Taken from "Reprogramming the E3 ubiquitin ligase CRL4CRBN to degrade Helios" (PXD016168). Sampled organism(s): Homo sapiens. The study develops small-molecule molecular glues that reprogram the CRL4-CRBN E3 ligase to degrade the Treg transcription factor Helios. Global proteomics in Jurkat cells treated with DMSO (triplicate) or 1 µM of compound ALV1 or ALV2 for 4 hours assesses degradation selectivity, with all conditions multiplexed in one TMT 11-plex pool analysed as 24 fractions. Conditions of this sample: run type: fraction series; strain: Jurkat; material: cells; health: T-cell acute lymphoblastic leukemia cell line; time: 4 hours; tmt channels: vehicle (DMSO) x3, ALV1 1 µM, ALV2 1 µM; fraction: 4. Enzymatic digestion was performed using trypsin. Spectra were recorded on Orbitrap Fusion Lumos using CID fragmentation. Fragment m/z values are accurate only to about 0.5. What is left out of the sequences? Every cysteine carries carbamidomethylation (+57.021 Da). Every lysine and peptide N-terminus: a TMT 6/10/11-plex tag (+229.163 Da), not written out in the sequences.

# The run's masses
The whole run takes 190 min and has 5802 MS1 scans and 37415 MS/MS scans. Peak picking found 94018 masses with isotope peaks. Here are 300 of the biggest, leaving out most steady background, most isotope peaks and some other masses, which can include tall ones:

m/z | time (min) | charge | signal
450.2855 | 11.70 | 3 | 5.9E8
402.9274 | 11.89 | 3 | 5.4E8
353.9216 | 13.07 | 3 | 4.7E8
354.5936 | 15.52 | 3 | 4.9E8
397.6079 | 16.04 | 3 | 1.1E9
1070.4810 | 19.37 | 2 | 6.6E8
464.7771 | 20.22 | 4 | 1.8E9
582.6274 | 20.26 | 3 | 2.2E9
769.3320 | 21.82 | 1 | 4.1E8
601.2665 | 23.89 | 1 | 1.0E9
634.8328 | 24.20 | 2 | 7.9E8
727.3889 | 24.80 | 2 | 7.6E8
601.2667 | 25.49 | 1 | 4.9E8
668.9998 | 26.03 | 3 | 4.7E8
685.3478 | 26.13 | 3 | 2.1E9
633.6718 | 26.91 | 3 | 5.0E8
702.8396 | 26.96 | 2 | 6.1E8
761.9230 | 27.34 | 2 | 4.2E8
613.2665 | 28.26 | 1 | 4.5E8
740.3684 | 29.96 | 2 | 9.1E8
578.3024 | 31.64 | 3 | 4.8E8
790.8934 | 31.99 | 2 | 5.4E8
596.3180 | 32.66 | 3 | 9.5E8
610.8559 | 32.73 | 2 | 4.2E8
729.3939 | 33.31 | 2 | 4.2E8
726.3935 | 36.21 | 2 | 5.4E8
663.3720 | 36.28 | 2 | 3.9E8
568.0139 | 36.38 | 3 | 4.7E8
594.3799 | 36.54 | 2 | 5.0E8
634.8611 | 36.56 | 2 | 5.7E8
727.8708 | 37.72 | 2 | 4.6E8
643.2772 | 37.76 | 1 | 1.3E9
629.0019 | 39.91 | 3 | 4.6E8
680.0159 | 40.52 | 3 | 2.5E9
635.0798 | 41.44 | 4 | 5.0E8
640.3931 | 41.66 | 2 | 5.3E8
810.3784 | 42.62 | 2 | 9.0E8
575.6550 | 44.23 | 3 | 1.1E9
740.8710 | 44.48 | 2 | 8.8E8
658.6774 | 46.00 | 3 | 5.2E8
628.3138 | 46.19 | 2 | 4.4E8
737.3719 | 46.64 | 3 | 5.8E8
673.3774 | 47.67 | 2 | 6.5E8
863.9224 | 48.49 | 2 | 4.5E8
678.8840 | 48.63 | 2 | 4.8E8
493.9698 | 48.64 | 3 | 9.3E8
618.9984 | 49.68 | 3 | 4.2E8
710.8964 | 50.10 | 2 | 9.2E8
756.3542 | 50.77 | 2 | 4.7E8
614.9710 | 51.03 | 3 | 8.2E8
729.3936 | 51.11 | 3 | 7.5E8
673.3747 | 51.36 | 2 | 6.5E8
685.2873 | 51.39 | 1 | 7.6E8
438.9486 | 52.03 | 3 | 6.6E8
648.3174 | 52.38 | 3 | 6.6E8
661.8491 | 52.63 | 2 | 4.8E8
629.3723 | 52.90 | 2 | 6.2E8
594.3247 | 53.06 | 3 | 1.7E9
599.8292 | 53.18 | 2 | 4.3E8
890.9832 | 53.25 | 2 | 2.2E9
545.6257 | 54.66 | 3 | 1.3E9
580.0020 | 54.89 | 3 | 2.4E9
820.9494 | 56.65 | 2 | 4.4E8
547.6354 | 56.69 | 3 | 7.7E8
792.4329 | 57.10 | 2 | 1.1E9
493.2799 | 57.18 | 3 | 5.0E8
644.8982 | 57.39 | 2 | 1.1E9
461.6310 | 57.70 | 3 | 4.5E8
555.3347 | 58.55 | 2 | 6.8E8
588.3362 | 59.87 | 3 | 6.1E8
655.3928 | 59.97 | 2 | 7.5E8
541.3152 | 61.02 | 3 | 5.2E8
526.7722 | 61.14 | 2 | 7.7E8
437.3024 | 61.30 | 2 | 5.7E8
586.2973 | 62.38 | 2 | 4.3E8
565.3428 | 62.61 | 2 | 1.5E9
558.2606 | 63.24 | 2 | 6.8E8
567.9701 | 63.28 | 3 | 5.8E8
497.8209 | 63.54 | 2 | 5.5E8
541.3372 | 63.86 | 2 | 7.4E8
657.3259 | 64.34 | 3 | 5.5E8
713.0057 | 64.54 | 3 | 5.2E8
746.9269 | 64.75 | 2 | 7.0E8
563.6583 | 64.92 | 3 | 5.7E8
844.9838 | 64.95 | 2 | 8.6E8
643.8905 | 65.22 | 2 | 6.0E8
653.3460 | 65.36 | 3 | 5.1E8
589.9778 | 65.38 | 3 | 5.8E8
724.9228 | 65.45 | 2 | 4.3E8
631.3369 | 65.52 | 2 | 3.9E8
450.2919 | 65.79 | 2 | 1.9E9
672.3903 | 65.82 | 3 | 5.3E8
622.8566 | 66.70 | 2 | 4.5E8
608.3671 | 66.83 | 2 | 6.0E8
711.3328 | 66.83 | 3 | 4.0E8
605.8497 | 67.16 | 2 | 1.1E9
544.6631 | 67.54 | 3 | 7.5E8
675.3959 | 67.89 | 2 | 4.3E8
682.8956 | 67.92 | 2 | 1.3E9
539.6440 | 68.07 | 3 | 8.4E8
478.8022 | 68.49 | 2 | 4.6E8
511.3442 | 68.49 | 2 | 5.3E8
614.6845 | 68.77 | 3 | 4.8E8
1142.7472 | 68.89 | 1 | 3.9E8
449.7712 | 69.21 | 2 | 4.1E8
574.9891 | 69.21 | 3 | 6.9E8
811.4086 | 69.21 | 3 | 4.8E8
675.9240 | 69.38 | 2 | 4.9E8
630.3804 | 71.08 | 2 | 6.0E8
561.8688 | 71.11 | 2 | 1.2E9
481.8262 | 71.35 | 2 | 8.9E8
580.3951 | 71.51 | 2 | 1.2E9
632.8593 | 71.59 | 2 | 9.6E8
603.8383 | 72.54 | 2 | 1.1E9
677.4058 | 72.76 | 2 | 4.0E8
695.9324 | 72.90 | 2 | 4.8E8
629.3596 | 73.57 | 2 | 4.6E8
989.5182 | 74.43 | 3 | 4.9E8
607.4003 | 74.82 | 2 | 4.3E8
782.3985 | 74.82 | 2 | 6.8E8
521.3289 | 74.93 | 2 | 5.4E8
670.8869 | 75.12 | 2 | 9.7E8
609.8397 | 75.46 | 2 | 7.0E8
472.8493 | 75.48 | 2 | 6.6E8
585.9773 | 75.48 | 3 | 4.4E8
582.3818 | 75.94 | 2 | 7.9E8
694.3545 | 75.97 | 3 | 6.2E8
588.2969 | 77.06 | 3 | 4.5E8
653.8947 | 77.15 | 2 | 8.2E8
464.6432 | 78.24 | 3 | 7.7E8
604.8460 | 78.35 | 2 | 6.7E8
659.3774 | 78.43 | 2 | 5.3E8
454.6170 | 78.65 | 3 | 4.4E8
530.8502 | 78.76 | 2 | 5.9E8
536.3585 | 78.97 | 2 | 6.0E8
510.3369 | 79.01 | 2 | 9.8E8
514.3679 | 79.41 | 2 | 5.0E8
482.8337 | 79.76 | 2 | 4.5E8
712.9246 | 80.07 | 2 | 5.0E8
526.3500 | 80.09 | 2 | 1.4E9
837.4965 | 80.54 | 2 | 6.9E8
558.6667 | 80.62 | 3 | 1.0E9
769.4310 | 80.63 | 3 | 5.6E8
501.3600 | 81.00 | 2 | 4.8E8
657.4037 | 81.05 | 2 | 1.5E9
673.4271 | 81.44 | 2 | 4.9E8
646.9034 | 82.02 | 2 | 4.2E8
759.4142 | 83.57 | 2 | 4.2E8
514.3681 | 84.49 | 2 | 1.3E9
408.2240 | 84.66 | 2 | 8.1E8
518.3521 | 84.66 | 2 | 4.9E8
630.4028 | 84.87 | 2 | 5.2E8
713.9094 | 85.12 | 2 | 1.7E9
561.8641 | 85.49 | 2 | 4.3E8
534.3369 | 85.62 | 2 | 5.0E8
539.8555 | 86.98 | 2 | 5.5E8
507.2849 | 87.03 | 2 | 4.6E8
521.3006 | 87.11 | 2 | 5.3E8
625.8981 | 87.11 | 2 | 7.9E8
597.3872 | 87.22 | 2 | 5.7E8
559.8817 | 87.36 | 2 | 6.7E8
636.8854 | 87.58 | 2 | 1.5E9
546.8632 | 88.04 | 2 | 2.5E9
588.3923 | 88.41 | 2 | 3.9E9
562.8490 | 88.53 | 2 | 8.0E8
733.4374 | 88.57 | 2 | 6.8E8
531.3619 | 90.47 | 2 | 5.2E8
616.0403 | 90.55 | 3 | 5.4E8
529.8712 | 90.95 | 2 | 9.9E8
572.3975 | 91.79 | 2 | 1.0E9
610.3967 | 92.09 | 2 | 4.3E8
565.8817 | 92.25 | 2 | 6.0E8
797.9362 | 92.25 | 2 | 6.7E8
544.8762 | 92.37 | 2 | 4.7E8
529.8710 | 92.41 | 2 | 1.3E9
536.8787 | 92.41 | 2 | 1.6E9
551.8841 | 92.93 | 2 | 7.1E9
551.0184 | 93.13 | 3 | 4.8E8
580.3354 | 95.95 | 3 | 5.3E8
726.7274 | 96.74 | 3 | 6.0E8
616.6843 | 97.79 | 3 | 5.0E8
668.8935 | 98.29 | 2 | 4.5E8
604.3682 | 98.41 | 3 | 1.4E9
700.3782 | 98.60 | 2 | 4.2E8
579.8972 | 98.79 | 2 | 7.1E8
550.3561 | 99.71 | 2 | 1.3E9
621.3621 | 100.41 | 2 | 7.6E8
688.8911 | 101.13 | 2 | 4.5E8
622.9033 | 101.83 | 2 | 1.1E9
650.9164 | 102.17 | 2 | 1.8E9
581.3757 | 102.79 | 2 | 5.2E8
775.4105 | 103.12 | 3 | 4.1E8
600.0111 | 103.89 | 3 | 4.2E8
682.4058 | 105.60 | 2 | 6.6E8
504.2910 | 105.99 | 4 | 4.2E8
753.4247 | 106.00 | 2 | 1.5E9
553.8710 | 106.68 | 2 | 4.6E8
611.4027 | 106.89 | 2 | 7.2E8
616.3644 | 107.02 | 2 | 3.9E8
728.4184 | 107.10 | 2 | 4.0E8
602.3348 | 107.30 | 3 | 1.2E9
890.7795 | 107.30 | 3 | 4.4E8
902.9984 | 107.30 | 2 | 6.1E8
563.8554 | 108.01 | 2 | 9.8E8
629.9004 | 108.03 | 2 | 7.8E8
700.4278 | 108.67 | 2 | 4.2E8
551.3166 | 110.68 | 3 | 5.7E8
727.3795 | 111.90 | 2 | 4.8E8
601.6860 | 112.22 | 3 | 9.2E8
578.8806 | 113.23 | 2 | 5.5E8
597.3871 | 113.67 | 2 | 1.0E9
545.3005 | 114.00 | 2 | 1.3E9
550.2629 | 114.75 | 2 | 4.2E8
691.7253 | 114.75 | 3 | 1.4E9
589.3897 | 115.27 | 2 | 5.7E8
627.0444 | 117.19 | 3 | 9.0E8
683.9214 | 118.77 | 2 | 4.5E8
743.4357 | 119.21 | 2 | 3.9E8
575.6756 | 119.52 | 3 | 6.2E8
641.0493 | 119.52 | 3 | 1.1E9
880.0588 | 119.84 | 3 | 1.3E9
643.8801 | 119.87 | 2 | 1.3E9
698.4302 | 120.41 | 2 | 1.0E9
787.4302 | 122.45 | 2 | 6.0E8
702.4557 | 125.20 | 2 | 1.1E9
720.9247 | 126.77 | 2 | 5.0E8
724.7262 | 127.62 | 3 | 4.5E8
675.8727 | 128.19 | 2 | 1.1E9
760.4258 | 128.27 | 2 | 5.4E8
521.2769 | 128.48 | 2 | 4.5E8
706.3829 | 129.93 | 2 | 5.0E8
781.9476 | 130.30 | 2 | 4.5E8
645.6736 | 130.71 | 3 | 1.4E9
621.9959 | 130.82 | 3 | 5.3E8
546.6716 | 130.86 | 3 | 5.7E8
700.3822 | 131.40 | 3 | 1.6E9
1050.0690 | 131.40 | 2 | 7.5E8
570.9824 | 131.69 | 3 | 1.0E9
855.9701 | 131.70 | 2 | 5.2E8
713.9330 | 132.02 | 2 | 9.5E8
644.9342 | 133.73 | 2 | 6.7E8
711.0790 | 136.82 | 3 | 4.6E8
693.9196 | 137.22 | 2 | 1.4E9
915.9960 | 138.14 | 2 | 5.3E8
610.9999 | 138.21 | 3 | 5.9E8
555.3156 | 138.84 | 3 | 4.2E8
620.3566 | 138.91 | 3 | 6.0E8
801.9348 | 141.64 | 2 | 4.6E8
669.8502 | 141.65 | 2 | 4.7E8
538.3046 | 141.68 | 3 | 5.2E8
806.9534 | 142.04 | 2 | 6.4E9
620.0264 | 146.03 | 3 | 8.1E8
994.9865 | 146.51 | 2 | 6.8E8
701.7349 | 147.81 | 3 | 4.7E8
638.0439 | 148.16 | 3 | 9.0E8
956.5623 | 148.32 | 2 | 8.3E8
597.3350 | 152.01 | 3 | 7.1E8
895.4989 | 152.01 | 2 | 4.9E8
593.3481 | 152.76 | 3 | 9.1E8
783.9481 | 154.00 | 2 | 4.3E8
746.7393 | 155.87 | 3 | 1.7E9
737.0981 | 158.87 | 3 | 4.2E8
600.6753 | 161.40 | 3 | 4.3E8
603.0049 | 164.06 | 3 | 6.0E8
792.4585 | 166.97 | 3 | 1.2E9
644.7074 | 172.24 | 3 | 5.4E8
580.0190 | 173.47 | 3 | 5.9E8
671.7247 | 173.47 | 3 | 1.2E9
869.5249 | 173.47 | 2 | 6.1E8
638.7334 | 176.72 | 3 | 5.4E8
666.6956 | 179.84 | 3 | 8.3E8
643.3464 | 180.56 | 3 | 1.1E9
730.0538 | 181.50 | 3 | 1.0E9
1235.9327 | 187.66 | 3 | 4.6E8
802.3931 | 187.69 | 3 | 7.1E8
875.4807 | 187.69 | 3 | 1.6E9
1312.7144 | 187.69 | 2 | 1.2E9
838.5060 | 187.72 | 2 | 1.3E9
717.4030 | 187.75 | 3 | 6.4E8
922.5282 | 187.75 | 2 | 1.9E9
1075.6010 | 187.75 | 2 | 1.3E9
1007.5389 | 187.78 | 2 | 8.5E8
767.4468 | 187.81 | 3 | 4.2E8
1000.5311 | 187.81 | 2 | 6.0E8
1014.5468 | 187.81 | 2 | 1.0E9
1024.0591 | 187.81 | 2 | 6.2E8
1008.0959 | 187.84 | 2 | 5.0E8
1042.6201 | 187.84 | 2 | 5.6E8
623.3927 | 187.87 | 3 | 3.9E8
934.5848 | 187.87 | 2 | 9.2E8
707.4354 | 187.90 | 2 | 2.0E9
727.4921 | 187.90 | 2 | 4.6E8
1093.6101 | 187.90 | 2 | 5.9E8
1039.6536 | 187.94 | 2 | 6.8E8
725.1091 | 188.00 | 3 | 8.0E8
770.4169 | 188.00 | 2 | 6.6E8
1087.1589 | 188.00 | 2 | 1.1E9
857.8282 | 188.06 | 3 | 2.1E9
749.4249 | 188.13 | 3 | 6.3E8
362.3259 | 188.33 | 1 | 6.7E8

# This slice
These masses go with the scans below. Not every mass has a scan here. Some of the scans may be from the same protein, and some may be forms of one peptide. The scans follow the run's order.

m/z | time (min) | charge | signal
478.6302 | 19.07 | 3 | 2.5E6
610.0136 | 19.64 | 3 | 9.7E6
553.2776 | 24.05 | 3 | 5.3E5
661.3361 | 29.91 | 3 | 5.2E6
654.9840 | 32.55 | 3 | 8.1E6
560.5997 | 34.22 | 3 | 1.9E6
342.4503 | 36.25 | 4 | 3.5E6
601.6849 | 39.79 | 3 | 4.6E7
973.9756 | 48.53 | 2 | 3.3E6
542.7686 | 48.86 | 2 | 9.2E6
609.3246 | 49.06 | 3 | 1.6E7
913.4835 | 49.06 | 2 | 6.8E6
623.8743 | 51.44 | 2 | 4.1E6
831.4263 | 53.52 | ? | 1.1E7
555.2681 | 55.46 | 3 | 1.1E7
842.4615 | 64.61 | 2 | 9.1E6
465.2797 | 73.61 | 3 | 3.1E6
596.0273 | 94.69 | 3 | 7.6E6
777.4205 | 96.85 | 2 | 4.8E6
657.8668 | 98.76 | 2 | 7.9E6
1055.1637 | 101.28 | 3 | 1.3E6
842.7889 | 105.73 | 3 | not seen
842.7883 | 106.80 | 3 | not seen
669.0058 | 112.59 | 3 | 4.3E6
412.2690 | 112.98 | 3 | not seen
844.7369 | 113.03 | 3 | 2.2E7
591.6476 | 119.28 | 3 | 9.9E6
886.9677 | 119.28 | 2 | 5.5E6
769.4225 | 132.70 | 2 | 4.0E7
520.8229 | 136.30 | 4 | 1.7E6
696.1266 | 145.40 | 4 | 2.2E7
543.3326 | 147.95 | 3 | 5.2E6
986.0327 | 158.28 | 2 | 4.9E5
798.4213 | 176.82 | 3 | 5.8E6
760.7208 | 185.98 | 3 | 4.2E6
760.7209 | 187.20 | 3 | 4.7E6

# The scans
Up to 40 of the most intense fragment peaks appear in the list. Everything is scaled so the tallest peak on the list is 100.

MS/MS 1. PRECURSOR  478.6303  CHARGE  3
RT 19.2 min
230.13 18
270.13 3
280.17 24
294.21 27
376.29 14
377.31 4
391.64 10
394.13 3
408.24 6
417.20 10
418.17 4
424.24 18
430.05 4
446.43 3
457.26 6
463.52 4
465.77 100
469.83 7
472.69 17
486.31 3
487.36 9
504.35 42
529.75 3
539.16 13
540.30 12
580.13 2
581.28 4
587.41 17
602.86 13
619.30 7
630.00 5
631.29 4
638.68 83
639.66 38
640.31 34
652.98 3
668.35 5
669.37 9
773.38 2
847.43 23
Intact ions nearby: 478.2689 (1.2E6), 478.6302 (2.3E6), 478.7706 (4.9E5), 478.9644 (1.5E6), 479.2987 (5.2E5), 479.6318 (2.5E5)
Possible peptides:
- FLPTLEQK (confidence 0.98)
Peak assignments:
b3 2+ 294.21
y1 376.29
y5 2+ 424.24
b6 2+ 465.77
y2-H2O 486.31
y2-NH3 487.36
y2 504.35
b3 587.41
y5 847.43

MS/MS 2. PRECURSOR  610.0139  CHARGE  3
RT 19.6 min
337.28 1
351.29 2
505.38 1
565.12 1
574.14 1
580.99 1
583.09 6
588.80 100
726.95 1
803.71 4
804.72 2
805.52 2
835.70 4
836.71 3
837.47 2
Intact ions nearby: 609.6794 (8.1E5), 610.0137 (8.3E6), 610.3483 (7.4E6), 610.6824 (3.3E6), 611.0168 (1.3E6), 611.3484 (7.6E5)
Possible peptides:
- NKPTM[Oxidation]NYEK (confidence 0.90)
Peak assignments: none

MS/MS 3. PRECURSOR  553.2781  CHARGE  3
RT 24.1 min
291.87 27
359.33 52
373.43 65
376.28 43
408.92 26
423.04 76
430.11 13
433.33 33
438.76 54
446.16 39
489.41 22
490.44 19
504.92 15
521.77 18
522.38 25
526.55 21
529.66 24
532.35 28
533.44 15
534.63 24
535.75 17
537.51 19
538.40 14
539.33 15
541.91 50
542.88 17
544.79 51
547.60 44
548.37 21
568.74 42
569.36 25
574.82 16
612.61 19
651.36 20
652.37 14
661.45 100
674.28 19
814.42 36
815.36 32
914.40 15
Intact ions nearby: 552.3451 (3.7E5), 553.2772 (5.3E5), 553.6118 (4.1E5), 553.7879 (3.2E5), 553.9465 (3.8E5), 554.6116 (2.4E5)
Possible peptides:
- TGHGYVYEYPSR (confidence 0.99)
Peak assignments:
b4 2+ 291.87
y3 359.33
b5 2+ 373.43
b6 2+ 423.04
y4 522.38
prec-H2O 3+ 547.60
b8 2+ 568.74
y5 651.36
y6 814.42

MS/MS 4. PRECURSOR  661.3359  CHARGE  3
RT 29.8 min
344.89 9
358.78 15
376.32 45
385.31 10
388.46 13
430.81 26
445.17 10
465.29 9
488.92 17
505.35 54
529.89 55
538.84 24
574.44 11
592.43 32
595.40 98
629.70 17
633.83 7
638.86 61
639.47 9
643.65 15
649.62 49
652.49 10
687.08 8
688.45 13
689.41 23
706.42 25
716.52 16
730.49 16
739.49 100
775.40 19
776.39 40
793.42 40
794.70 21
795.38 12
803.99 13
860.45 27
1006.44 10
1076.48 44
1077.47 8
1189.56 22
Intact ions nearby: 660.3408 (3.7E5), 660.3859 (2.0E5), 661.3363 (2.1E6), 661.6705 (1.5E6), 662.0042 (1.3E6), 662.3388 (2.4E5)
Possible peptides:
- QNECVSEISNSEK (confidence 0.99)
Peak assignments:
y1 376.32
b5 2+ 430.81
b6-H2O 2+ 465.29
y2 505.35
b7-H2O 2+ 529.89
b7 2+ 538.84
y3-H2O 574.44
y3 592.43
b8 2+ 595.40
b9 2+ 638.86
b10-H2O 2+ 687.08
y4-H2O 688.45
y4-NH3 689.41
y4 706.42
b11-H2O 2+ 730.49
b11 2+ 739.49
y5-H2O 775.40
y5-NH3 776.39
y5 793.42
b12 2+ or y12-H2O 2+ 803.99
b5 860.45
b7 1076.48
b7 iso1 1077.47
b8 1189.56

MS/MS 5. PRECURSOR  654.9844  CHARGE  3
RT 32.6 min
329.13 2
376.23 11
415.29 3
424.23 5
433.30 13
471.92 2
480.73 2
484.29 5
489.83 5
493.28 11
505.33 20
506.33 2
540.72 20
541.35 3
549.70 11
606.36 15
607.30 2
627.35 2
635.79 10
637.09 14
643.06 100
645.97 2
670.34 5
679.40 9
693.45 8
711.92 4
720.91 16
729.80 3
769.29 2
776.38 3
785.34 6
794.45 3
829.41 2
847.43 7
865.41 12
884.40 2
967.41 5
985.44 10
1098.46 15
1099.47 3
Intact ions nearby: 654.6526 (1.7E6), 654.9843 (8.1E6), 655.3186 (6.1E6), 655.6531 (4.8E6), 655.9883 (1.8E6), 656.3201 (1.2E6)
Possible peptides:
- DM[Oxidation]YNDTLN[Deamidated]GSTEK (confidence 0.98)
Peak assignments:
y1 376.23
y6-H2O 2+ 424.23
y6 2+ 433.30
y7-H2O 2+ 480.73
b6-H2O 2+ 484.29
y7 2+ 489.83
b6 2+ 493.28
y2 505.33
y2 iso1 506.33
b7-H2O 2+ or y8 2+ 540.72
b7 2+ 549.70
y3 606.36
a3 627.35
b9 2+ 635.79
y10-H2O 2+ 645.97
b10-H2O 2+ 670.34
b10 2+ 679.40
y4 693.45
b11-H2O 2+ 720.91
b11 2+ 729.80
b4 769.29
b12-H2O 2+ 785.34
b12 2+ 794.45
y6-H2O 847.43
y6 865.41
b5 884.40
b6-H2O 967.41
b6 985.44
b7 1098.46
b7 iso1 1099.47

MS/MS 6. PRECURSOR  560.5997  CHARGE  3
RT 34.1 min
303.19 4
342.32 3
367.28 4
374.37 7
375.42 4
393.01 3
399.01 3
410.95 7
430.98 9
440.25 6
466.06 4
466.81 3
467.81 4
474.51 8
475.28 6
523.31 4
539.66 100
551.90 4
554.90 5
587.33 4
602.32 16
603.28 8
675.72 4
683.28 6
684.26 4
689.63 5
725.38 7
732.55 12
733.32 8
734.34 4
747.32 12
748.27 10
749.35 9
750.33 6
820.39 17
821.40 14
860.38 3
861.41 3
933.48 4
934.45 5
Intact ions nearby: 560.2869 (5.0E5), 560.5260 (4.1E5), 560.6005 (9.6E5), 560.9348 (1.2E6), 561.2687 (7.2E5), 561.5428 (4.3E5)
Possible peptides:
- DAADFAICM[Oxidation]HAGR (confidence 0.99)
Peak assignments:
y3 303.19
y6 2+ 374.37
y7 2+ 430.98
y4 440.25
y9 2+ 539.66
y5 587.33
b4 602.32
y6 747.32
b6 820.39
y7 860.38
b7 933.48

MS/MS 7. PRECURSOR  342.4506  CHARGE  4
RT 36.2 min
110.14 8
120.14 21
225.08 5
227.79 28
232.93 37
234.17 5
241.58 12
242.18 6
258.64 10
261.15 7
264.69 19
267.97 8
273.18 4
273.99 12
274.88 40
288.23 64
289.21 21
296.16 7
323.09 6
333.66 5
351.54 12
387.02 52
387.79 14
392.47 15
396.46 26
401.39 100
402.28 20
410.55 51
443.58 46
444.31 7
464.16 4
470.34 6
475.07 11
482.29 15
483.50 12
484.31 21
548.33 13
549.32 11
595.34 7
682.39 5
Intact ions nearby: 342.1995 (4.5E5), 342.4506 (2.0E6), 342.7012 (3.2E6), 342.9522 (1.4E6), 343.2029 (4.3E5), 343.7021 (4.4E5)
Possible peptides:
- DHISHFILR (confidence 0.99)
Peak assignments:
immonium H 110.14
immonium F 120.14
b2 2+ 241.58
b5 3+ 273.99
y4 2+ 274.88
y2 288.23
y7 3+ 296.16
y6 2+ 387.02
y3 401.39
y3 iso1 402.28
b5 2+ 410.55
y7 2+ 443.58
b2-H2O 464.16
b6-H2O 2+ 475.07
b2 482.29
y4 548.33
b3 595.34
b4 682.39

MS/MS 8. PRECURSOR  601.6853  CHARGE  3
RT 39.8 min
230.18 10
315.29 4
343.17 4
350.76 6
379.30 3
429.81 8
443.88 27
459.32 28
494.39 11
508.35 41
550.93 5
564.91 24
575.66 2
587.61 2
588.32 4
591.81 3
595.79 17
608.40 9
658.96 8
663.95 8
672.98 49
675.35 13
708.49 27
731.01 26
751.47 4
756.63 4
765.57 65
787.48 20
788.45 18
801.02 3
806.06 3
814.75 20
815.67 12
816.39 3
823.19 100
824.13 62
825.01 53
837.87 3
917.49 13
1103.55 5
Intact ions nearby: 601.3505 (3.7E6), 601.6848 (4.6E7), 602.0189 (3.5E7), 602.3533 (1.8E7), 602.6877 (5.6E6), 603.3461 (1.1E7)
Possible peptides:
- IKGEELSEANVR (confidence 0.99)
Peak assignments:
y4 2+ 230.18
a1 315.29
b1 343.17
b2 2+ 350.76
b3 2+ 379.30
b4 2+ 443.88
y4 459.32
b5 2+ 508.35
b6 2+ 564.91
y5 588.32
prec-H2O 3+ 595.79
b7 2+ 608.40
b8-H2O 2+ 663.95
b8 2+ 672.98
y6 675.35
b9 2+ 708.49
y11 2+ 731.01
b10-H2O 2+ 756.63
b10 2+ 765.57
b11-H2O 2+ 806.06
b11 2+ 814.75
y8 917.49
y10 1103.55

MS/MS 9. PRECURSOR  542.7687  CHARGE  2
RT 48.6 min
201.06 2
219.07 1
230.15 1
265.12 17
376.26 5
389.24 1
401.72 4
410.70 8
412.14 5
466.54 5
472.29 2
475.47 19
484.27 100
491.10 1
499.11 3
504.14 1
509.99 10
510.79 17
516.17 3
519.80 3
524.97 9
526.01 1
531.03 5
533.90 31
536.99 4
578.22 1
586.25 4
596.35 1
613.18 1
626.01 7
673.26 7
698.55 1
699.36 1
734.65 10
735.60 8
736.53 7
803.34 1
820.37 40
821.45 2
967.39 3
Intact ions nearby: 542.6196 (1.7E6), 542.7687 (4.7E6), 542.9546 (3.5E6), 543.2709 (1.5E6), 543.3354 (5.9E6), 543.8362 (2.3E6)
Possible peptides:
- NQNSFM[Oxidation]V (confidence 0.99)
Peak assignments:
y2 265.12
y3 412.14
b2 472.29
y4 499.11
prec-H2O 2+ 533.90
b3 586.25
b4 673.26
b5-NH3 803.34
b5 820.37
b5 iso1 821.45
b6 967.39

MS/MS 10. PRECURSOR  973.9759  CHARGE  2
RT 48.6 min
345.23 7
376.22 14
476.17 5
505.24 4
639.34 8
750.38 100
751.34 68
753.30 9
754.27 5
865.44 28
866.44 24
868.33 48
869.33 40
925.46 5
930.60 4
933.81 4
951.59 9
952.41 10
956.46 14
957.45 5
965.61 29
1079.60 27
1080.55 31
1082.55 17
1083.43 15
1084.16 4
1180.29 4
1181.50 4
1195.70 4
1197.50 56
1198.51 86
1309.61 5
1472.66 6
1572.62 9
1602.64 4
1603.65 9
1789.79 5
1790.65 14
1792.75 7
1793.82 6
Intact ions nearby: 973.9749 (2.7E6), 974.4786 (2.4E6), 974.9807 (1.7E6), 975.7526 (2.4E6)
Relative to scan 5, this peptide measures about 15.99 Da lighter. The peaks in common include scan 5's y1, y2 and y6. Moved by the same mass: scan 5's b4 to 753.30, b5 to 868.33, b7 to 1082.55.
Possible peptides:
- DMYNDTLN[Deamidated]GSTEK (confidence 0.99)
Peak assignments:
b1 345.23
y1 376.22
b2 476.17
y2 505.24
b3 639.34
y5 750.38
b4 753.30
b4 iso1 754.27
y6 865.44
b5 868.33
b6-NH3 952.41
y8 1079.60
b7 1082.55
b8 1197.50
y12 1602.64

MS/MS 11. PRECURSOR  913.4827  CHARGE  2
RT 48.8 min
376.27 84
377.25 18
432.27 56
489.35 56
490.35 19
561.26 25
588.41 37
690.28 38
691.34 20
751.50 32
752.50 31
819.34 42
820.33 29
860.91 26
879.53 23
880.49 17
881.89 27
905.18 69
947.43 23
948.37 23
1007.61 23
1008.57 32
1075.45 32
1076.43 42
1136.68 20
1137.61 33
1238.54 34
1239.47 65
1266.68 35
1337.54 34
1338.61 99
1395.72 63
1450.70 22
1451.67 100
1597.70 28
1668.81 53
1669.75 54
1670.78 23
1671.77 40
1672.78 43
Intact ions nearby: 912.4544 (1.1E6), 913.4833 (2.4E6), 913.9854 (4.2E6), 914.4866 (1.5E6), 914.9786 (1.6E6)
Possible peptides:
- SDEEEQQYVIK (confidence 0.99)
Peak assignments:
y1 376.27
y1 iso1 377.25
b2 432.27
y2 489.35
y2 iso1 490.35
b3 561.26
y3 588.41
b4 690.28
b4 iso1 691.34
y4 751.50
b5 819.34
y5 879.53
y5 iso1 880.49
b6 947.43
y6 1007.61
b7 1075.45
y7 1136.68
b8 1238.54
b9 1337.54
b10 1450.70

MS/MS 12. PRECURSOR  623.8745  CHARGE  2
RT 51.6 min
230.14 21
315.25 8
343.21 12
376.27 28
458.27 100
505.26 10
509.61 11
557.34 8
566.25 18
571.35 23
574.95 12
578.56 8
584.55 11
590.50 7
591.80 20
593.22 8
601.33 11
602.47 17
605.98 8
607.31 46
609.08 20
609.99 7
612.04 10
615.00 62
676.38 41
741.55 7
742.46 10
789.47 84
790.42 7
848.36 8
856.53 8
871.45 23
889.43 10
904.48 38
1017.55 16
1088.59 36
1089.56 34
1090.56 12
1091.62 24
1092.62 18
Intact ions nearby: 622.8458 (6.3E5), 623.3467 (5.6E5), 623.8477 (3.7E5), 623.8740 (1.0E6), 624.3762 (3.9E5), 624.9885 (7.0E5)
Possible peptides:
- LDIGNEK (confidence 0.98)
Peak assignments:
a1 315.25
b1 343.21
y1 376.27
b2 458.27
y2 505.26
b3 571.35
y3-H2O 601.33
prec-H2O 2+ 615.00
y4 676.38
b5 742.46
y5 789.47
y5 iso1 790.42
b6 871.45
y6 904.48

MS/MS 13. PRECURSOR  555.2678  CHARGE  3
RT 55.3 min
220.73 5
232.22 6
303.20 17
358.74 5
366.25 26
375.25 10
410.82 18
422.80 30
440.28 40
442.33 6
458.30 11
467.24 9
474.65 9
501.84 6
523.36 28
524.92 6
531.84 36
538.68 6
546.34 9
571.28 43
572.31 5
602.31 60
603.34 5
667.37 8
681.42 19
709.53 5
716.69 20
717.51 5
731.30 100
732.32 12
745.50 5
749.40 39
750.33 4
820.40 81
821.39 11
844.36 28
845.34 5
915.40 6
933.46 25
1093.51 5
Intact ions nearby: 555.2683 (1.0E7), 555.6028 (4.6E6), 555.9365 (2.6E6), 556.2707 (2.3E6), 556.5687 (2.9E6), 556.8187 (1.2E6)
Against scan 6, the neutral mass is about 16.00 Da lighter. The peaks in common include that scan's b4, b6, b7, y3 and y4. Shifted by that mass, divided by the ion's charge: scan 6's y5 to 571.28, y6 to 731.30, y6 2+ to 366.25, y7 to 844.36, y7 2+ to 422.80.
Possible peptides:
- DAADFAICMHAGR (confidence 0.99)
Peak assignments:
y4 2+ 220.73
y2 232.22
y3 303.20
y6 2+ 366.25
b5 2+ 375.25
b6 2+ 410.82
y7 2+ 422.80
y4 440.28
y8 2+ or b7-H2O 2+ 458.30
b7 2+ 467.24
y9 2+ 531.84
y5 571.28
y5 iso1 572.31
b4 602.31
b4 iso1 603.34
b10 2+ 681.42
b11 2+ 716.69
y6 731.30
y6 iso1 732.32
b12 2+ 745.50
b5 749.40
b5 iso1 750.33
b6 820.40
b6 iso1 821.39
y7 844.36
y7 iso1 845.34
y8 915.40
b7 933.46
b8 1093.51

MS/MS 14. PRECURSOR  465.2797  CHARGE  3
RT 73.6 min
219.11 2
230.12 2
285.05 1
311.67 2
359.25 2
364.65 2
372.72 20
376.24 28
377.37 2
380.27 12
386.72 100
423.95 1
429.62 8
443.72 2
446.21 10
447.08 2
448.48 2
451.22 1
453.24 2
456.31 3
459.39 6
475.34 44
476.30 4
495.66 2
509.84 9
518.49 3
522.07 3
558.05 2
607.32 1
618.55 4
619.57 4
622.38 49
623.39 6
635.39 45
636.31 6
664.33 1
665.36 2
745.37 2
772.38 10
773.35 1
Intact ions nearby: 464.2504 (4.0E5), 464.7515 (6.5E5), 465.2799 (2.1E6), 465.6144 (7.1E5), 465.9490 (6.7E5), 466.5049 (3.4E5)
Possible peptides:
- EYLHFVK (confidence 0.99)
Peak assignments:
y1 376.24
y1 iso1 377.37
y4 2+ 380.27
b4 2+ 386.72
prec-H2O 3+ 459.39
y2 475.34
y2 iso1 476.30
b6 2+ 509.84
y6 2+ 518.49
y3 622.38
y3 iso1 623.39
b3 635.39
b3 iso1 636.31
b4 772.38
b4 iso1 773.35

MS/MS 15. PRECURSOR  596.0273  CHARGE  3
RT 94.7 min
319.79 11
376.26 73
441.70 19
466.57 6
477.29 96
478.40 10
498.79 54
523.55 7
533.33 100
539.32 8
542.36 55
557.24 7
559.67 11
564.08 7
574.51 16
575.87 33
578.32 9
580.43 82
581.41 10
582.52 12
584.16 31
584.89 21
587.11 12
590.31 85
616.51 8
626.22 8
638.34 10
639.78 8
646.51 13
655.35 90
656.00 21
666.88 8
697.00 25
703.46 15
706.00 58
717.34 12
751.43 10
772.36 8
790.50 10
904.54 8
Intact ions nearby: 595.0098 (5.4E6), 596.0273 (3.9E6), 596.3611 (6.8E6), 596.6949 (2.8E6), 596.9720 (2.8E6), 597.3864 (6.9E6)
Possible peptides:
- ATHVIMNSLITK (confidence 0.99)
Peak assignments:
b4 2+ 319.79
y1 376.26
b6 2+ 441.70
y2 477.29
y2 iso1 478.40
b7 2+ 498.79
b8-H2O 2+ 533.33
b3 539.32
b8 2+ 542.36
b4 638.34
b10-H2O 2+ 646.51
b10 2+ 655.35
b11-H2O 2+ 697.00
y4 703.46
b11 2+ 706.00
b5 751.43
y5 790.50
y6 904.54

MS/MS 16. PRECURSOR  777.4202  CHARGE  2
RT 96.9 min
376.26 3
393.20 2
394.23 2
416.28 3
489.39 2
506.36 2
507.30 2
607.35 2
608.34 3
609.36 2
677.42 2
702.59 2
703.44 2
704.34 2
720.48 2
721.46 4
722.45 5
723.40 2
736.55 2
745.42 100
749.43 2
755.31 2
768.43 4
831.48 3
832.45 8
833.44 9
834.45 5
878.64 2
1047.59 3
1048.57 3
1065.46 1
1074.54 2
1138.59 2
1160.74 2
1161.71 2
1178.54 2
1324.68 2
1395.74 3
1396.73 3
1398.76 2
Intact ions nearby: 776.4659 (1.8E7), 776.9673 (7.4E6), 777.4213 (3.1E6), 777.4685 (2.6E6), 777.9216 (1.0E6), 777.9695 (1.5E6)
Possible peptides:
- ADM[Oxidation]LEMELK (confidence 0.90)
Peak assignments:
y1 376.26
b2 416.28
y2 489.39
prec-H2O 2+ 768.43
b7-H2O 1047.59
b7 1065.46
y7 1138.59
b8 1178.54

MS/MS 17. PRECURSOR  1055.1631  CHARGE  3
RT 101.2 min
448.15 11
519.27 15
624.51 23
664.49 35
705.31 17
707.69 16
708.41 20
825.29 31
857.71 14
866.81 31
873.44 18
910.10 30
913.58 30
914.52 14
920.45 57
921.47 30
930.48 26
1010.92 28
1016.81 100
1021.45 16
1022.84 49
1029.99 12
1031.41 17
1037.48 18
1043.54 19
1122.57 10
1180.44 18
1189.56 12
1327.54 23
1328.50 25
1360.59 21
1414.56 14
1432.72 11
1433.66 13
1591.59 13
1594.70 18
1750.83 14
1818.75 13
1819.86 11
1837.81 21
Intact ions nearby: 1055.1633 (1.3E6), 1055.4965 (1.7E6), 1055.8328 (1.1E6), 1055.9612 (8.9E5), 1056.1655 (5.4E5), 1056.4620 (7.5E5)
Possible peptides:
- QSQIQVFEDGADTTS[Phospho]PETPDSSASK (confidence 0.60)
- QSQIQVFEDGADTTSPET[Phospho]PDSSASK (confidence 0.15)
- QSQIQVFEDGADT[Phospho]TSPETPDSSASK (confidence 0.05)
- QSQIQVFEDGADTT[Phospho]SPETPDSSASK (confidence 0.05)
Peak assignments, taking the likeliest candidate:
y10 2+ 624.51
y5 708.41
b13 2+ 825.29
y14 2+ or b14-H2O 2+ 866.81
b15-H3PO4 2+ 910.10
b6 913.58
b6 iso1 914.52
y7 920.45
y7 iso1 921.47
y16 2+ 930.48
y8 1021.45
prec-H3PO4 3+ 1022.84
b7-NH3 or y18-H2O 2+ 1043.54
b8 1189.56
y23 2+ 1360.59
y11 1414.56
b11 1432.72
b15-H3PO4 1818.75
b15-H3PO4 iso1 1819.86

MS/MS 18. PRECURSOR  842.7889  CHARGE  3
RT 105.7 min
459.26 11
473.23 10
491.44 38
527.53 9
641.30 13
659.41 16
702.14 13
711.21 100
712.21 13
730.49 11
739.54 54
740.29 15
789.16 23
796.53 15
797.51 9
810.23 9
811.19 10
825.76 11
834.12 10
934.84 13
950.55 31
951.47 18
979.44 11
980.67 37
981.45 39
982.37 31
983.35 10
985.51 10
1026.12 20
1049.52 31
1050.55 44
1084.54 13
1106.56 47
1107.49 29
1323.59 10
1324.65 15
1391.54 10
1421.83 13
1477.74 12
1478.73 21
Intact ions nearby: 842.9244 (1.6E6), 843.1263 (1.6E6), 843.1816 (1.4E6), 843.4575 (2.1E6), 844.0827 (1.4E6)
Possible peptides:
- VFNSSSVVGPPETSLHTVVQGR (confidence 0.90)
Peak assignments:
y4 459.26
y6-H2O 641.30
y6 659.41
y13-H2O 2+ 702.14
y13 2+ 711.21
y14-H2O 2+ 730.49
y14 2+ 739.54
y15 2+ 789.16
y7 796.53
y7 iso1 797.51
b16 2+ 934.84
b7 950.55
b7 iso1 951.47
b17 2+ 985.51
b8 1049.52
b19 2+ 1084.54
b9 1106.56
b9 iso1 1107.49
y12 1323.59
y14 1477.74

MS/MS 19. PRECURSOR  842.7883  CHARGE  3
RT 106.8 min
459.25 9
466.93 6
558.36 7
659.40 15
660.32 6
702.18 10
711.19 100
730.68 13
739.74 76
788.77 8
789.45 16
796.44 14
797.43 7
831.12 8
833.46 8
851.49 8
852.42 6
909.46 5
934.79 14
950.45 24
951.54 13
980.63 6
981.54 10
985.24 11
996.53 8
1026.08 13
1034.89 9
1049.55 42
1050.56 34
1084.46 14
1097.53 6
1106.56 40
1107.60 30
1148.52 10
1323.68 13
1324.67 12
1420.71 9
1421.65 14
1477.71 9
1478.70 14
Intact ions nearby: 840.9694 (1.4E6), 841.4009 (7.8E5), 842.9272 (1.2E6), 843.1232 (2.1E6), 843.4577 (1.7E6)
Same precursor as scan 18. The peaks in common include scan 18's y4, y6, y7, y12, y13 2+, y14, y14 2+ and y15 2+.
Possible peptides:
- VFNSSSVVGPPETSLHTVVQGR (confidence 0.99)
Peak assignments:
y4 459.25
y5 558.36
y6 659.40
y13 2+ 711.19
y14 2+ 739.74
y15 2+ 788.77
y7 796.44
y7 iso1 797.43
b6-H2O 833.46
b6 851.49
y8 909.46
b16 2+ 934.79
b7 950.45
b7 iso1 951.54
b17 2+ 985.24
y9 996.53
b18 2+ 1034.89
b8 1049.55
b8 iso1 1050.56
b19 2+ 1084.46
y10 1097.53
b9 1106.56
b9 iso1 1107.60
b20 2+ 1148.52
y12 1323.68
y12 iso1 1324.67
y13 1420.71
y14 1477.71

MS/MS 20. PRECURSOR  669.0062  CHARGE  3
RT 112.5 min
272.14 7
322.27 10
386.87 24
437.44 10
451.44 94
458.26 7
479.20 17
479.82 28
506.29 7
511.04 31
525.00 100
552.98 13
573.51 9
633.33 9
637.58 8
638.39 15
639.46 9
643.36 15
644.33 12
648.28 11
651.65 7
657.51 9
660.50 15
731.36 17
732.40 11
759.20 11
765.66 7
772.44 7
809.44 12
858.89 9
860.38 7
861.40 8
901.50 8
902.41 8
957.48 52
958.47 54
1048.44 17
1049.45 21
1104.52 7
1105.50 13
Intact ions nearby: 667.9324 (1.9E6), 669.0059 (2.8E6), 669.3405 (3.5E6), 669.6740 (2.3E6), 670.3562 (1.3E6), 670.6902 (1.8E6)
Possible peptides:
- YLHEEFPESWSVPR (confidence 0.99)
Peak assignments:
y2 272.14
b3 2+ 322.27
b4 2+ 386.87
b5 2+ 451.44
y4 458.26
y8 2+ 479.20
b2 506.29
b6 2+ 525.00
y9 2+ 552.98
b7 2+ 573.51
b3 643.36
y5 644.33
y6 731.36
y6 iso1 732.40
b4 772.44
b12-H2O 2+ or b12-NH3 2+ 858.89
y7 860.38
b5 901.50
y8 957.48
b6 1048.44
y9 1104.52

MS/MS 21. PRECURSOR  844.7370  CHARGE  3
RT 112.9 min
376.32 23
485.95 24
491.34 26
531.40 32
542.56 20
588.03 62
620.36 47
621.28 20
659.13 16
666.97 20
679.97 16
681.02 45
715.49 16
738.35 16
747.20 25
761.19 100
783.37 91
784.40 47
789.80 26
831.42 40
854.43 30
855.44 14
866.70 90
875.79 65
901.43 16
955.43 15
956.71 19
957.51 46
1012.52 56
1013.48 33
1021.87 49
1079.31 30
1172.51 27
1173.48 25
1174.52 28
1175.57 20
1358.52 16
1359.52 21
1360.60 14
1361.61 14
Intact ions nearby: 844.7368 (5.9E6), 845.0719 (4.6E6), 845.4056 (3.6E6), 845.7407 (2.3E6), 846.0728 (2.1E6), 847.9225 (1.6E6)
Possible peptides:
- EEHLYCIWCGTAYEDK (confidence 0.99)
Peak assignments:
y1 376.32
y2 491.34
b6 2+ 531.40
b7 2+ 588.03
y3 620.36
y3 iso1 621.28
y9 2+ 679.97
b8 2+ 681.02
b4 738.35
b9 2+ 761.19
y4 783.37
y4 iso1 784.40
b10 2+ 789.80
y5 854.43
y5 iso1 855.44
b12 2+ 875.79
b5 901.43
y6 955.43
y7 1012.52
y7 iso1 1013.48
b14 2+ 1021.87
b15 2+ 1079.31
y8 1172.51
y8 iso1 1173.48
b7 1174.52
b7 iso1 1175.57
y9 1358.52

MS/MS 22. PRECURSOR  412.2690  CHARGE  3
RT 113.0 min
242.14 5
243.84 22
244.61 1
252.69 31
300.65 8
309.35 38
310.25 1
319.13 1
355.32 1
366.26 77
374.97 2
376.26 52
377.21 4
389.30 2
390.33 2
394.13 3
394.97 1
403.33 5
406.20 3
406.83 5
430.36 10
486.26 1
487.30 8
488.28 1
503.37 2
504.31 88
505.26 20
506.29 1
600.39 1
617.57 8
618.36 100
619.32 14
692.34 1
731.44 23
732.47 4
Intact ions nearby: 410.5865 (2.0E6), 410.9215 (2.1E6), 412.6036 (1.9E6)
Possible peptides:
- GFALLQK (confidence 0.85)
- FLQLGAK (confidence 0.10)
Peak assignments, taking the likeliest candidate:
y2 2+ 252.69
b4-H2O 2+ 300.65
y3 2+ or b4 2+ 309.35
y1 376.26
y1 iso1 377.21
b6 2+ 430.36
y2 504.31
y3 617.57
b4 618.36
b4 iso1 619.32
b5 731.44
b5 iso1 732.47

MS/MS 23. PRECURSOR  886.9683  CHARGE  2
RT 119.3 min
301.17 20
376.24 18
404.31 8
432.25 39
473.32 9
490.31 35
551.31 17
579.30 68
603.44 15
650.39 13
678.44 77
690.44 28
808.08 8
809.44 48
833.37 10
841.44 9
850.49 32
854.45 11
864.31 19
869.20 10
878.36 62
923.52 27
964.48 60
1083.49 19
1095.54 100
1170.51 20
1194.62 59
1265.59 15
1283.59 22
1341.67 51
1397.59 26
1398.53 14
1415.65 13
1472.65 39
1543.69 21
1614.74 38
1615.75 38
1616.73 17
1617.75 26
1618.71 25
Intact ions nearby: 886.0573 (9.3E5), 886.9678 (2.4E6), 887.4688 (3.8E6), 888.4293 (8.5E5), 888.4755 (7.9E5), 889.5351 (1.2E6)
Possible peptides:
- AMFVMNCSINK (confidence 0.99)
Peak assignments:
b1 301.17
y1 376.24
a2 404.31
b2 432.25
y2-NH3 473.32
y2 490.31
a3 551.31
b3 579.30
y3 603.44
a4 650.39
b4 678.44
y4 690.44
b5 809.44
y5-NH3 833.37
y5 850.49
prec-H2O 2+ 878.36
b6 923.52
y6 964.48
b7 1083.49
y7 1095.54
b8 1170.51
y8 1194.62
b9-H2O 1265.59
b9 1283.59
y9 1341.67
b10 1397.59
b10 iso1 1398.53
y10 1472.65

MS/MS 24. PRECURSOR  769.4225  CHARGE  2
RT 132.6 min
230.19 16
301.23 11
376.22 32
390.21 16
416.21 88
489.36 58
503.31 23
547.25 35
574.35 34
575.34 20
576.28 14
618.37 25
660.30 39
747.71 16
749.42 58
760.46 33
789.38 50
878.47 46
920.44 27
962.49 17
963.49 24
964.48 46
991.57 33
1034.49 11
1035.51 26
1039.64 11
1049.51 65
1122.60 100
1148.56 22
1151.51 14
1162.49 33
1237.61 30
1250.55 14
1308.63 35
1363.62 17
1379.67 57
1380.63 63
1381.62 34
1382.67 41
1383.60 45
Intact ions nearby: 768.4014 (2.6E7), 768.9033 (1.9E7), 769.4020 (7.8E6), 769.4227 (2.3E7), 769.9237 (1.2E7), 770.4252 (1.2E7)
Relative to scan 16, this peptide measures about 16.00 Da lighter. The peaks in common include that scan's b2, y1 and y2. Moved by the same mass: that scan's b7 to 1049.51, b8 to 1162.49, y7 to 1122.60.
Possible peptides:
- ADMLEMELK (confidence 0.99)
Peak assignments:
b1 301.23
y1 376.22
b2 416.21
y2 489.36
b3 547.25
y3 618.37
b4 660.30
y4 749.42
prec-H2O 2+ 760.46
b5 789.38
y5 878.47
b6 920.44
y6 991.57
b7 1049.51
y7 1122.60
b8 1162.49
y8 1237.61

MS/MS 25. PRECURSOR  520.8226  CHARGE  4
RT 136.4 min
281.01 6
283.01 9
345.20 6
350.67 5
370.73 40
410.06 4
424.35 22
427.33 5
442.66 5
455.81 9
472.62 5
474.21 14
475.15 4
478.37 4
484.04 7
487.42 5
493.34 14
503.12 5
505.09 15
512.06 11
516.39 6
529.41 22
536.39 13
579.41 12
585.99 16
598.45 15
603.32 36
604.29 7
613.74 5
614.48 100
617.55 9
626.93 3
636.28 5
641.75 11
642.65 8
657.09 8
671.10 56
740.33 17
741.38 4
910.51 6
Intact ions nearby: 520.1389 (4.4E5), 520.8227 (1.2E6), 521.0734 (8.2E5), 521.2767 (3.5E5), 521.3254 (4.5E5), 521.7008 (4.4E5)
Possible peptides:
- KIFPLLGLHEEGLR (confidence 0.99)
Peak assignments:
y3 345.20
b2 2+ 350.67
y6 2+ 370.73
b3 2+ 424.35
y7 2+ 427.33
y8 2+ 455.81
y4 474.21
y4 iso1 475.15
b5 2+ 529.41
b10 3+ 536.39
b11 3+ 579.41
b6 2+ 585.99
b12 3+ 598.45
y5 603.32
y5 iso1 604.29
b7 2+ 614.48
y11 2+ 617.55
b8 2+ 671.10
y6 740.33
y6 iso1 741.38
y8 910.51

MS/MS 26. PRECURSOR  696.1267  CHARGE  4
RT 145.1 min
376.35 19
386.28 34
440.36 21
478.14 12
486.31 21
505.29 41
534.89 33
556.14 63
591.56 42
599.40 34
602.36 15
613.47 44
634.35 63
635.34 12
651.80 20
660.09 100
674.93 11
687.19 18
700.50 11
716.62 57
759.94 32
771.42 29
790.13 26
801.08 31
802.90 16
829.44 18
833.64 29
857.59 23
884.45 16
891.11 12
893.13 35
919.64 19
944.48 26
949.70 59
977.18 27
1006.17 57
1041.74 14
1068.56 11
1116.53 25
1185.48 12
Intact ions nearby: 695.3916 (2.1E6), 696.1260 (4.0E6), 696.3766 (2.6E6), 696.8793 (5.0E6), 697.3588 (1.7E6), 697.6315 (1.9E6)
Possible peptides:
- QQLTEDGDSFLHLAIIHEEK (confidence 0.99)
Peak assignments:
y1 376.35
y4 2+ 386.28
y10 3+ 478.14
b2 486.31
y2 505.29
y7 2+ 534.89
y12 3+ 556.14
y8 2+ 591.56
b3 599.40
b9 2+ 602.36
y14 3+ 613.47
y3 634.35
y3 iso1 635.34
y15 3+ 651.80
y9 2+ 660.09
b4 700.50
y10 2+ 716.62
b18 3+ 759.94
y4 771.42
y11 2+ 790.13
b12 2+ 801.08
b19 3+ or y19-H2O 3+ 802.90
b5 829.44
y12 2+ 833.64
b13 2+ 857.59
y5 884.45
y13 2+ 891.11
b14 2+ 893.13
y14 2+ 919.64
b6 944.48
b15 2+ 949.70
y15 2+ 977.18
b16 2+ 1006.17
y16 2+ 1041.74
y7 1068.56
b8 1116.53
b9-H2O 1185.48

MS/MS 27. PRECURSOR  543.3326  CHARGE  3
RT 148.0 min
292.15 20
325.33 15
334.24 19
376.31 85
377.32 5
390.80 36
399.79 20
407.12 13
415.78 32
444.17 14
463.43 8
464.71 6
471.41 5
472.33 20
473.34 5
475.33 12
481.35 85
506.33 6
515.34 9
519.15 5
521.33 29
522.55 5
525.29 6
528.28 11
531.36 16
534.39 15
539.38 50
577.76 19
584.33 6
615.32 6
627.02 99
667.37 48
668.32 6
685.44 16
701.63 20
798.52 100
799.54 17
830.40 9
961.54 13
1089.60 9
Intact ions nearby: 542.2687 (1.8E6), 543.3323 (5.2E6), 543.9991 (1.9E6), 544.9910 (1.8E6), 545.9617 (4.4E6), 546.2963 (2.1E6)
Possible peptides:
- LQLTLYQYK (confidence 0.99)
Peak assignments:
y3 2+ or b4-H2O 2+ 334.24
y1 376.31
y1 iso1 377.32
b5-H2O 2+ 390.80
b5 2+ 399.79
y4 2+ 415.78
b2 471.41
y5 2+ or b6-H2O 2+ 472.33
b6 2+ 481.35
y2-H2O 521.33
y2 539.38
b3 584.33
b8 2+ 627.02
y3 667.37
y3 iso1 668.32
b4 685.44
b5 798.52
b5 iso1 799.54
y4 830.40
b6 961.54
b7 1089.60

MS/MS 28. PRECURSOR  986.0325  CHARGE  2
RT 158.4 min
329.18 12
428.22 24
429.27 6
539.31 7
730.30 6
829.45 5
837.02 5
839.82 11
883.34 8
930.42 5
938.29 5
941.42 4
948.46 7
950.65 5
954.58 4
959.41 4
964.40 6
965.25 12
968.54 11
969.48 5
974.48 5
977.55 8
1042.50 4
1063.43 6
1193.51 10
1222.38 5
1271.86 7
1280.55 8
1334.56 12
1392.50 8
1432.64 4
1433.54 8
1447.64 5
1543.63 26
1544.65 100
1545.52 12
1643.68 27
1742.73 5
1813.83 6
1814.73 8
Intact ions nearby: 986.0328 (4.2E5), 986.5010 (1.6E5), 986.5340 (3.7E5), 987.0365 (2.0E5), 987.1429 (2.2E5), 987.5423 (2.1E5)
Possible peptides:
- VVPLGSMQTVSGYTFR (confidence 0.90)
Peak assignments:
b1 329.18
b2 428.22
b2 iso1 429.27
y6 730.30
y7 829.45
y8 930.42
y14 1543.63

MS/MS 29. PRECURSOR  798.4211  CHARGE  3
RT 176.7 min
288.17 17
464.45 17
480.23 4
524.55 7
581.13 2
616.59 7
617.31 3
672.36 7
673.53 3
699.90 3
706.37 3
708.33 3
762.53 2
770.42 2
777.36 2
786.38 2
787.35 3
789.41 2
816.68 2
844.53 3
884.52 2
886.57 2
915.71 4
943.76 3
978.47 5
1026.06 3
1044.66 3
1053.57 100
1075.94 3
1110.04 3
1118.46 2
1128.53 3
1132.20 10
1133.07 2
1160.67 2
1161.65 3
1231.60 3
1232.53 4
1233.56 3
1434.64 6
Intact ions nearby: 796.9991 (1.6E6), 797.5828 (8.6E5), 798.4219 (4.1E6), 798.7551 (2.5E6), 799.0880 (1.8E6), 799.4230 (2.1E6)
Possible peptides:
- LSFEASNPPFDVGRPFDLR (confidence 0.90)
Peak assignments:
y2 288.17
y8 2+ 480.23
b4 706.37
y12 2+ 708.33
b5 777.36
y6-NH3 786.38
y15 2+ 844.53
b7 978.47
y18 2+ 1026.06
b17-H2O 2+ 1044.66
b17 2+ 1053.57
b18 2+ 1110.04
b11 1434.64

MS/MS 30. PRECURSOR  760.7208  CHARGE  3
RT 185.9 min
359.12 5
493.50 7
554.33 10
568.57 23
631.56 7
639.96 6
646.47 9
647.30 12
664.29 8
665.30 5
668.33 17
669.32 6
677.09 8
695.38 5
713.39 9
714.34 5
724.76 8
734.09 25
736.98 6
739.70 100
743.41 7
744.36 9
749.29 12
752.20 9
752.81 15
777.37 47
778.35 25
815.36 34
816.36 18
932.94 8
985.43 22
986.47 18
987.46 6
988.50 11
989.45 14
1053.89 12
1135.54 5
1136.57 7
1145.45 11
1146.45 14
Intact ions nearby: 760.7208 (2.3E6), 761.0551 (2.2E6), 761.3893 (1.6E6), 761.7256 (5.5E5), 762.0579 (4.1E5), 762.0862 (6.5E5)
Possible peptides:
- LM[Oxidation]SSLPNFCGIFNHLER (confidence 0.99)
Peak assignments:
y8 2+ 493.50
y4 554.33
b8 2+ or y14 3+ 568.57
y10 2+ or b4-NH3 647.30
b4 664.29
y5 668.33
y5 iso1 669.32
b10 2+ 677.09
y12-H2O 2+ 743.41
y12 2+ 752.81
b5 777.37
b5 iso1 778.35
y6 815.36
y6 iso1 816.36
b14 2+ 932.94
y8 985.43
b7 988.50
b15 2+ 989.45
b16 2+ 1053.89
b8 1135.54
y9 1145.45

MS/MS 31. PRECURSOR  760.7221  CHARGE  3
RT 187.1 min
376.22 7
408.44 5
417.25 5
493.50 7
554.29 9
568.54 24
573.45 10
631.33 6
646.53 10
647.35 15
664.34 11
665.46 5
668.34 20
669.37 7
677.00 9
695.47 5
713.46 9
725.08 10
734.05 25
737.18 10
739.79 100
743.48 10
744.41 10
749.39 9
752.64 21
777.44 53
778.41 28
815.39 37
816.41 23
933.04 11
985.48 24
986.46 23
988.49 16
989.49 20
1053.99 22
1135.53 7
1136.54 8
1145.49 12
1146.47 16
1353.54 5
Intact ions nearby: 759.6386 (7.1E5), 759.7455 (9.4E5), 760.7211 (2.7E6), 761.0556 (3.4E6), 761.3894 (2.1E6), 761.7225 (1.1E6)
Same precursor as scan 30. Recurring here: scan 30's b16 2+, y4, y5, y6, y8, y8 2+, y9 and y12 2+.
Possible peptides:
- LM[Oxidation]SSLPNFCGIFNHLER (confidence 0.99)
Peak assignments:
y6 2+ 408.44
y3 417.25
y8 2+ 493.50
y4 554.29
b8 2+ 568.54
y9 2+ 573.45
b4 664.34
b4 iso1 665.46
y5 668.34
y5 iso1 669.37
b10 2+ 677.00
y12-H2O 2+ 743.48
a5 749.39
y12 2+ 752.64
b5 777.44
b5 iso1 778.41
y6 815.39
y6 iso1 816.41
y8 985.48
b7 988.49
b15 2+ 989.49
b16 2+ 1053.99
b8 1135.53
y9 1145.49

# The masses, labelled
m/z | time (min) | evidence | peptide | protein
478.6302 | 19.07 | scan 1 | FLPTLEQK | NGRN
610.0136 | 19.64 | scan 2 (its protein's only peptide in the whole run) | NKPTM[Oxidation]NYEK | GABPA (rests on one peptide)
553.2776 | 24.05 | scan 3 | TGHGYVYEYPSR | NEDD9
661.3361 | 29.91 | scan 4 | QNECVSEISNSEK | CEP192
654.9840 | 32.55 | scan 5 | DM[Oxidation]YNDTLN[Deamidated]GSTEK | QKI
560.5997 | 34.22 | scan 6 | DAADFAICM[Oxidation]HAGR | ZNF451
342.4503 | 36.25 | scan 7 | DHISHFILR | PRIM2
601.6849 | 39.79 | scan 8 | IKGEELSEANVR | DCTN1
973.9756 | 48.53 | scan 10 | DMYNDTLN[Deamidated]GSTEK | QKI
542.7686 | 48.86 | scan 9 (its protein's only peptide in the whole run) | NQNSFM[Oxidation]V | WAC (rests on one peptide)
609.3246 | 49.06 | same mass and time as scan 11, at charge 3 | SDEEEQQYVIK | ZNF451
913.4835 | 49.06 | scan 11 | SDEEEQQYVIK | ZNF451
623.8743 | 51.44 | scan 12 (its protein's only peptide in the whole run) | LDIGNEK | ANKRD27 (rests on one peptide)
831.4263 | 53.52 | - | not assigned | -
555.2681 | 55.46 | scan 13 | DAADFAICMHAGR | ZNF451
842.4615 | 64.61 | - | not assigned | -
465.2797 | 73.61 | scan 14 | EYLHFVK | NEDD9
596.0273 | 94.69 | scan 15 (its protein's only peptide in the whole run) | ATHVIMNSLITK | KIAA1191 (rests on one peptide)
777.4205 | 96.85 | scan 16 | ADM[Oxidation]LEMELK | MAD1L1
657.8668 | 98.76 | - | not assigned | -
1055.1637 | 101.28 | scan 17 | QSQIQVFEDGADTTS[Phospho]PETPDSSASK (site uncertain) | DCTN1
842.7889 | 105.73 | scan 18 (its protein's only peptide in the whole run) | VFNSSSVVGPPETSLHTVVQGR | FBXO42 (rests on one peptide)
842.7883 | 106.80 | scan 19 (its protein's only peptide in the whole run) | VFNSSSVVGPPETSLHTVVQGR | FBXO42 (rests on one peptide)
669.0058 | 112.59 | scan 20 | YLHEEFPESWSVPR | NGRN
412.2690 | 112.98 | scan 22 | GFALLQK | GPATCH11
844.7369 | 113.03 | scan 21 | EEHLYCIWCGTAYEDK | GPATCH11
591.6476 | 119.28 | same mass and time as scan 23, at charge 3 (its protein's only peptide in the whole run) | AMFVMNCSINK | EAPP (rests on one peptide)
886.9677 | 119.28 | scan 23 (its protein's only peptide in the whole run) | AMFVMNCSINK | EAPP (rests on one peptide)
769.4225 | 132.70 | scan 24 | ADMLEMELK | MAD1L1
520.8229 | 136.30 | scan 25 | KIFPLLGLHEEGLR | COG4
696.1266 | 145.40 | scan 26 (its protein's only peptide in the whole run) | QQLTEDGDSFLHLAIIHEEK | NFKBIA (rests on one peptide)
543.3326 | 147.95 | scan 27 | LQLTLYQYK | PTGES2
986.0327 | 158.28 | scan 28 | VVPLGSMQTVSGYTFR | SEPSECS
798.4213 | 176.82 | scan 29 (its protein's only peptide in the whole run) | LSFEASNPPFDVGRPFDLR | TMEM131 (rests on one peptide)
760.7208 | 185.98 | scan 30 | LM[Oxidation]SSLPNFCGIFNHLER | QKI
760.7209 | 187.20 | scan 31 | LM[Oxidation]SSLPNFCGIFNHLER | QKI

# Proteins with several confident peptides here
- Scans 1 and 20: 2 peptides of Neugrin (NGRN, Q9NPE2). These scans cover residues 93-106 and 126-133 of its 291 residues.
- Scans 3 and 14: 2 peptides of Enhancer of filamentation 1 (NEDD9, Q14511). These scans cover residues 160-171 and 461-467 of its 834 residues.
- Scans 5, 10, 30 and 31: 2 peptides of KH domain-containing RNA-binding protein QKI (QKI, Q96PU8). These scans cover residues 27-43 and 55-67 of its 341 residues.
- Scans 6, 11 and 13: 2 peptides of E3 SUMO-protein ligase ZNF451 (ZNF451, Q9Y4E5). These scans cover residues 780-790 and 952-964 of its 1061 residues.
- Scans 8 and 17: 2 peptides of Dynactin subunit 1 (DCTN1, Q14203). These scans cover residues 91-115 and 961-972 of its 1278 residues.
- Scans 21 and 22: 2 peptides of G patch domain-containing protein 11 (GPATCH11, Q8N954). These scans cover residues 99-105 and 254-269 of its 285 residues.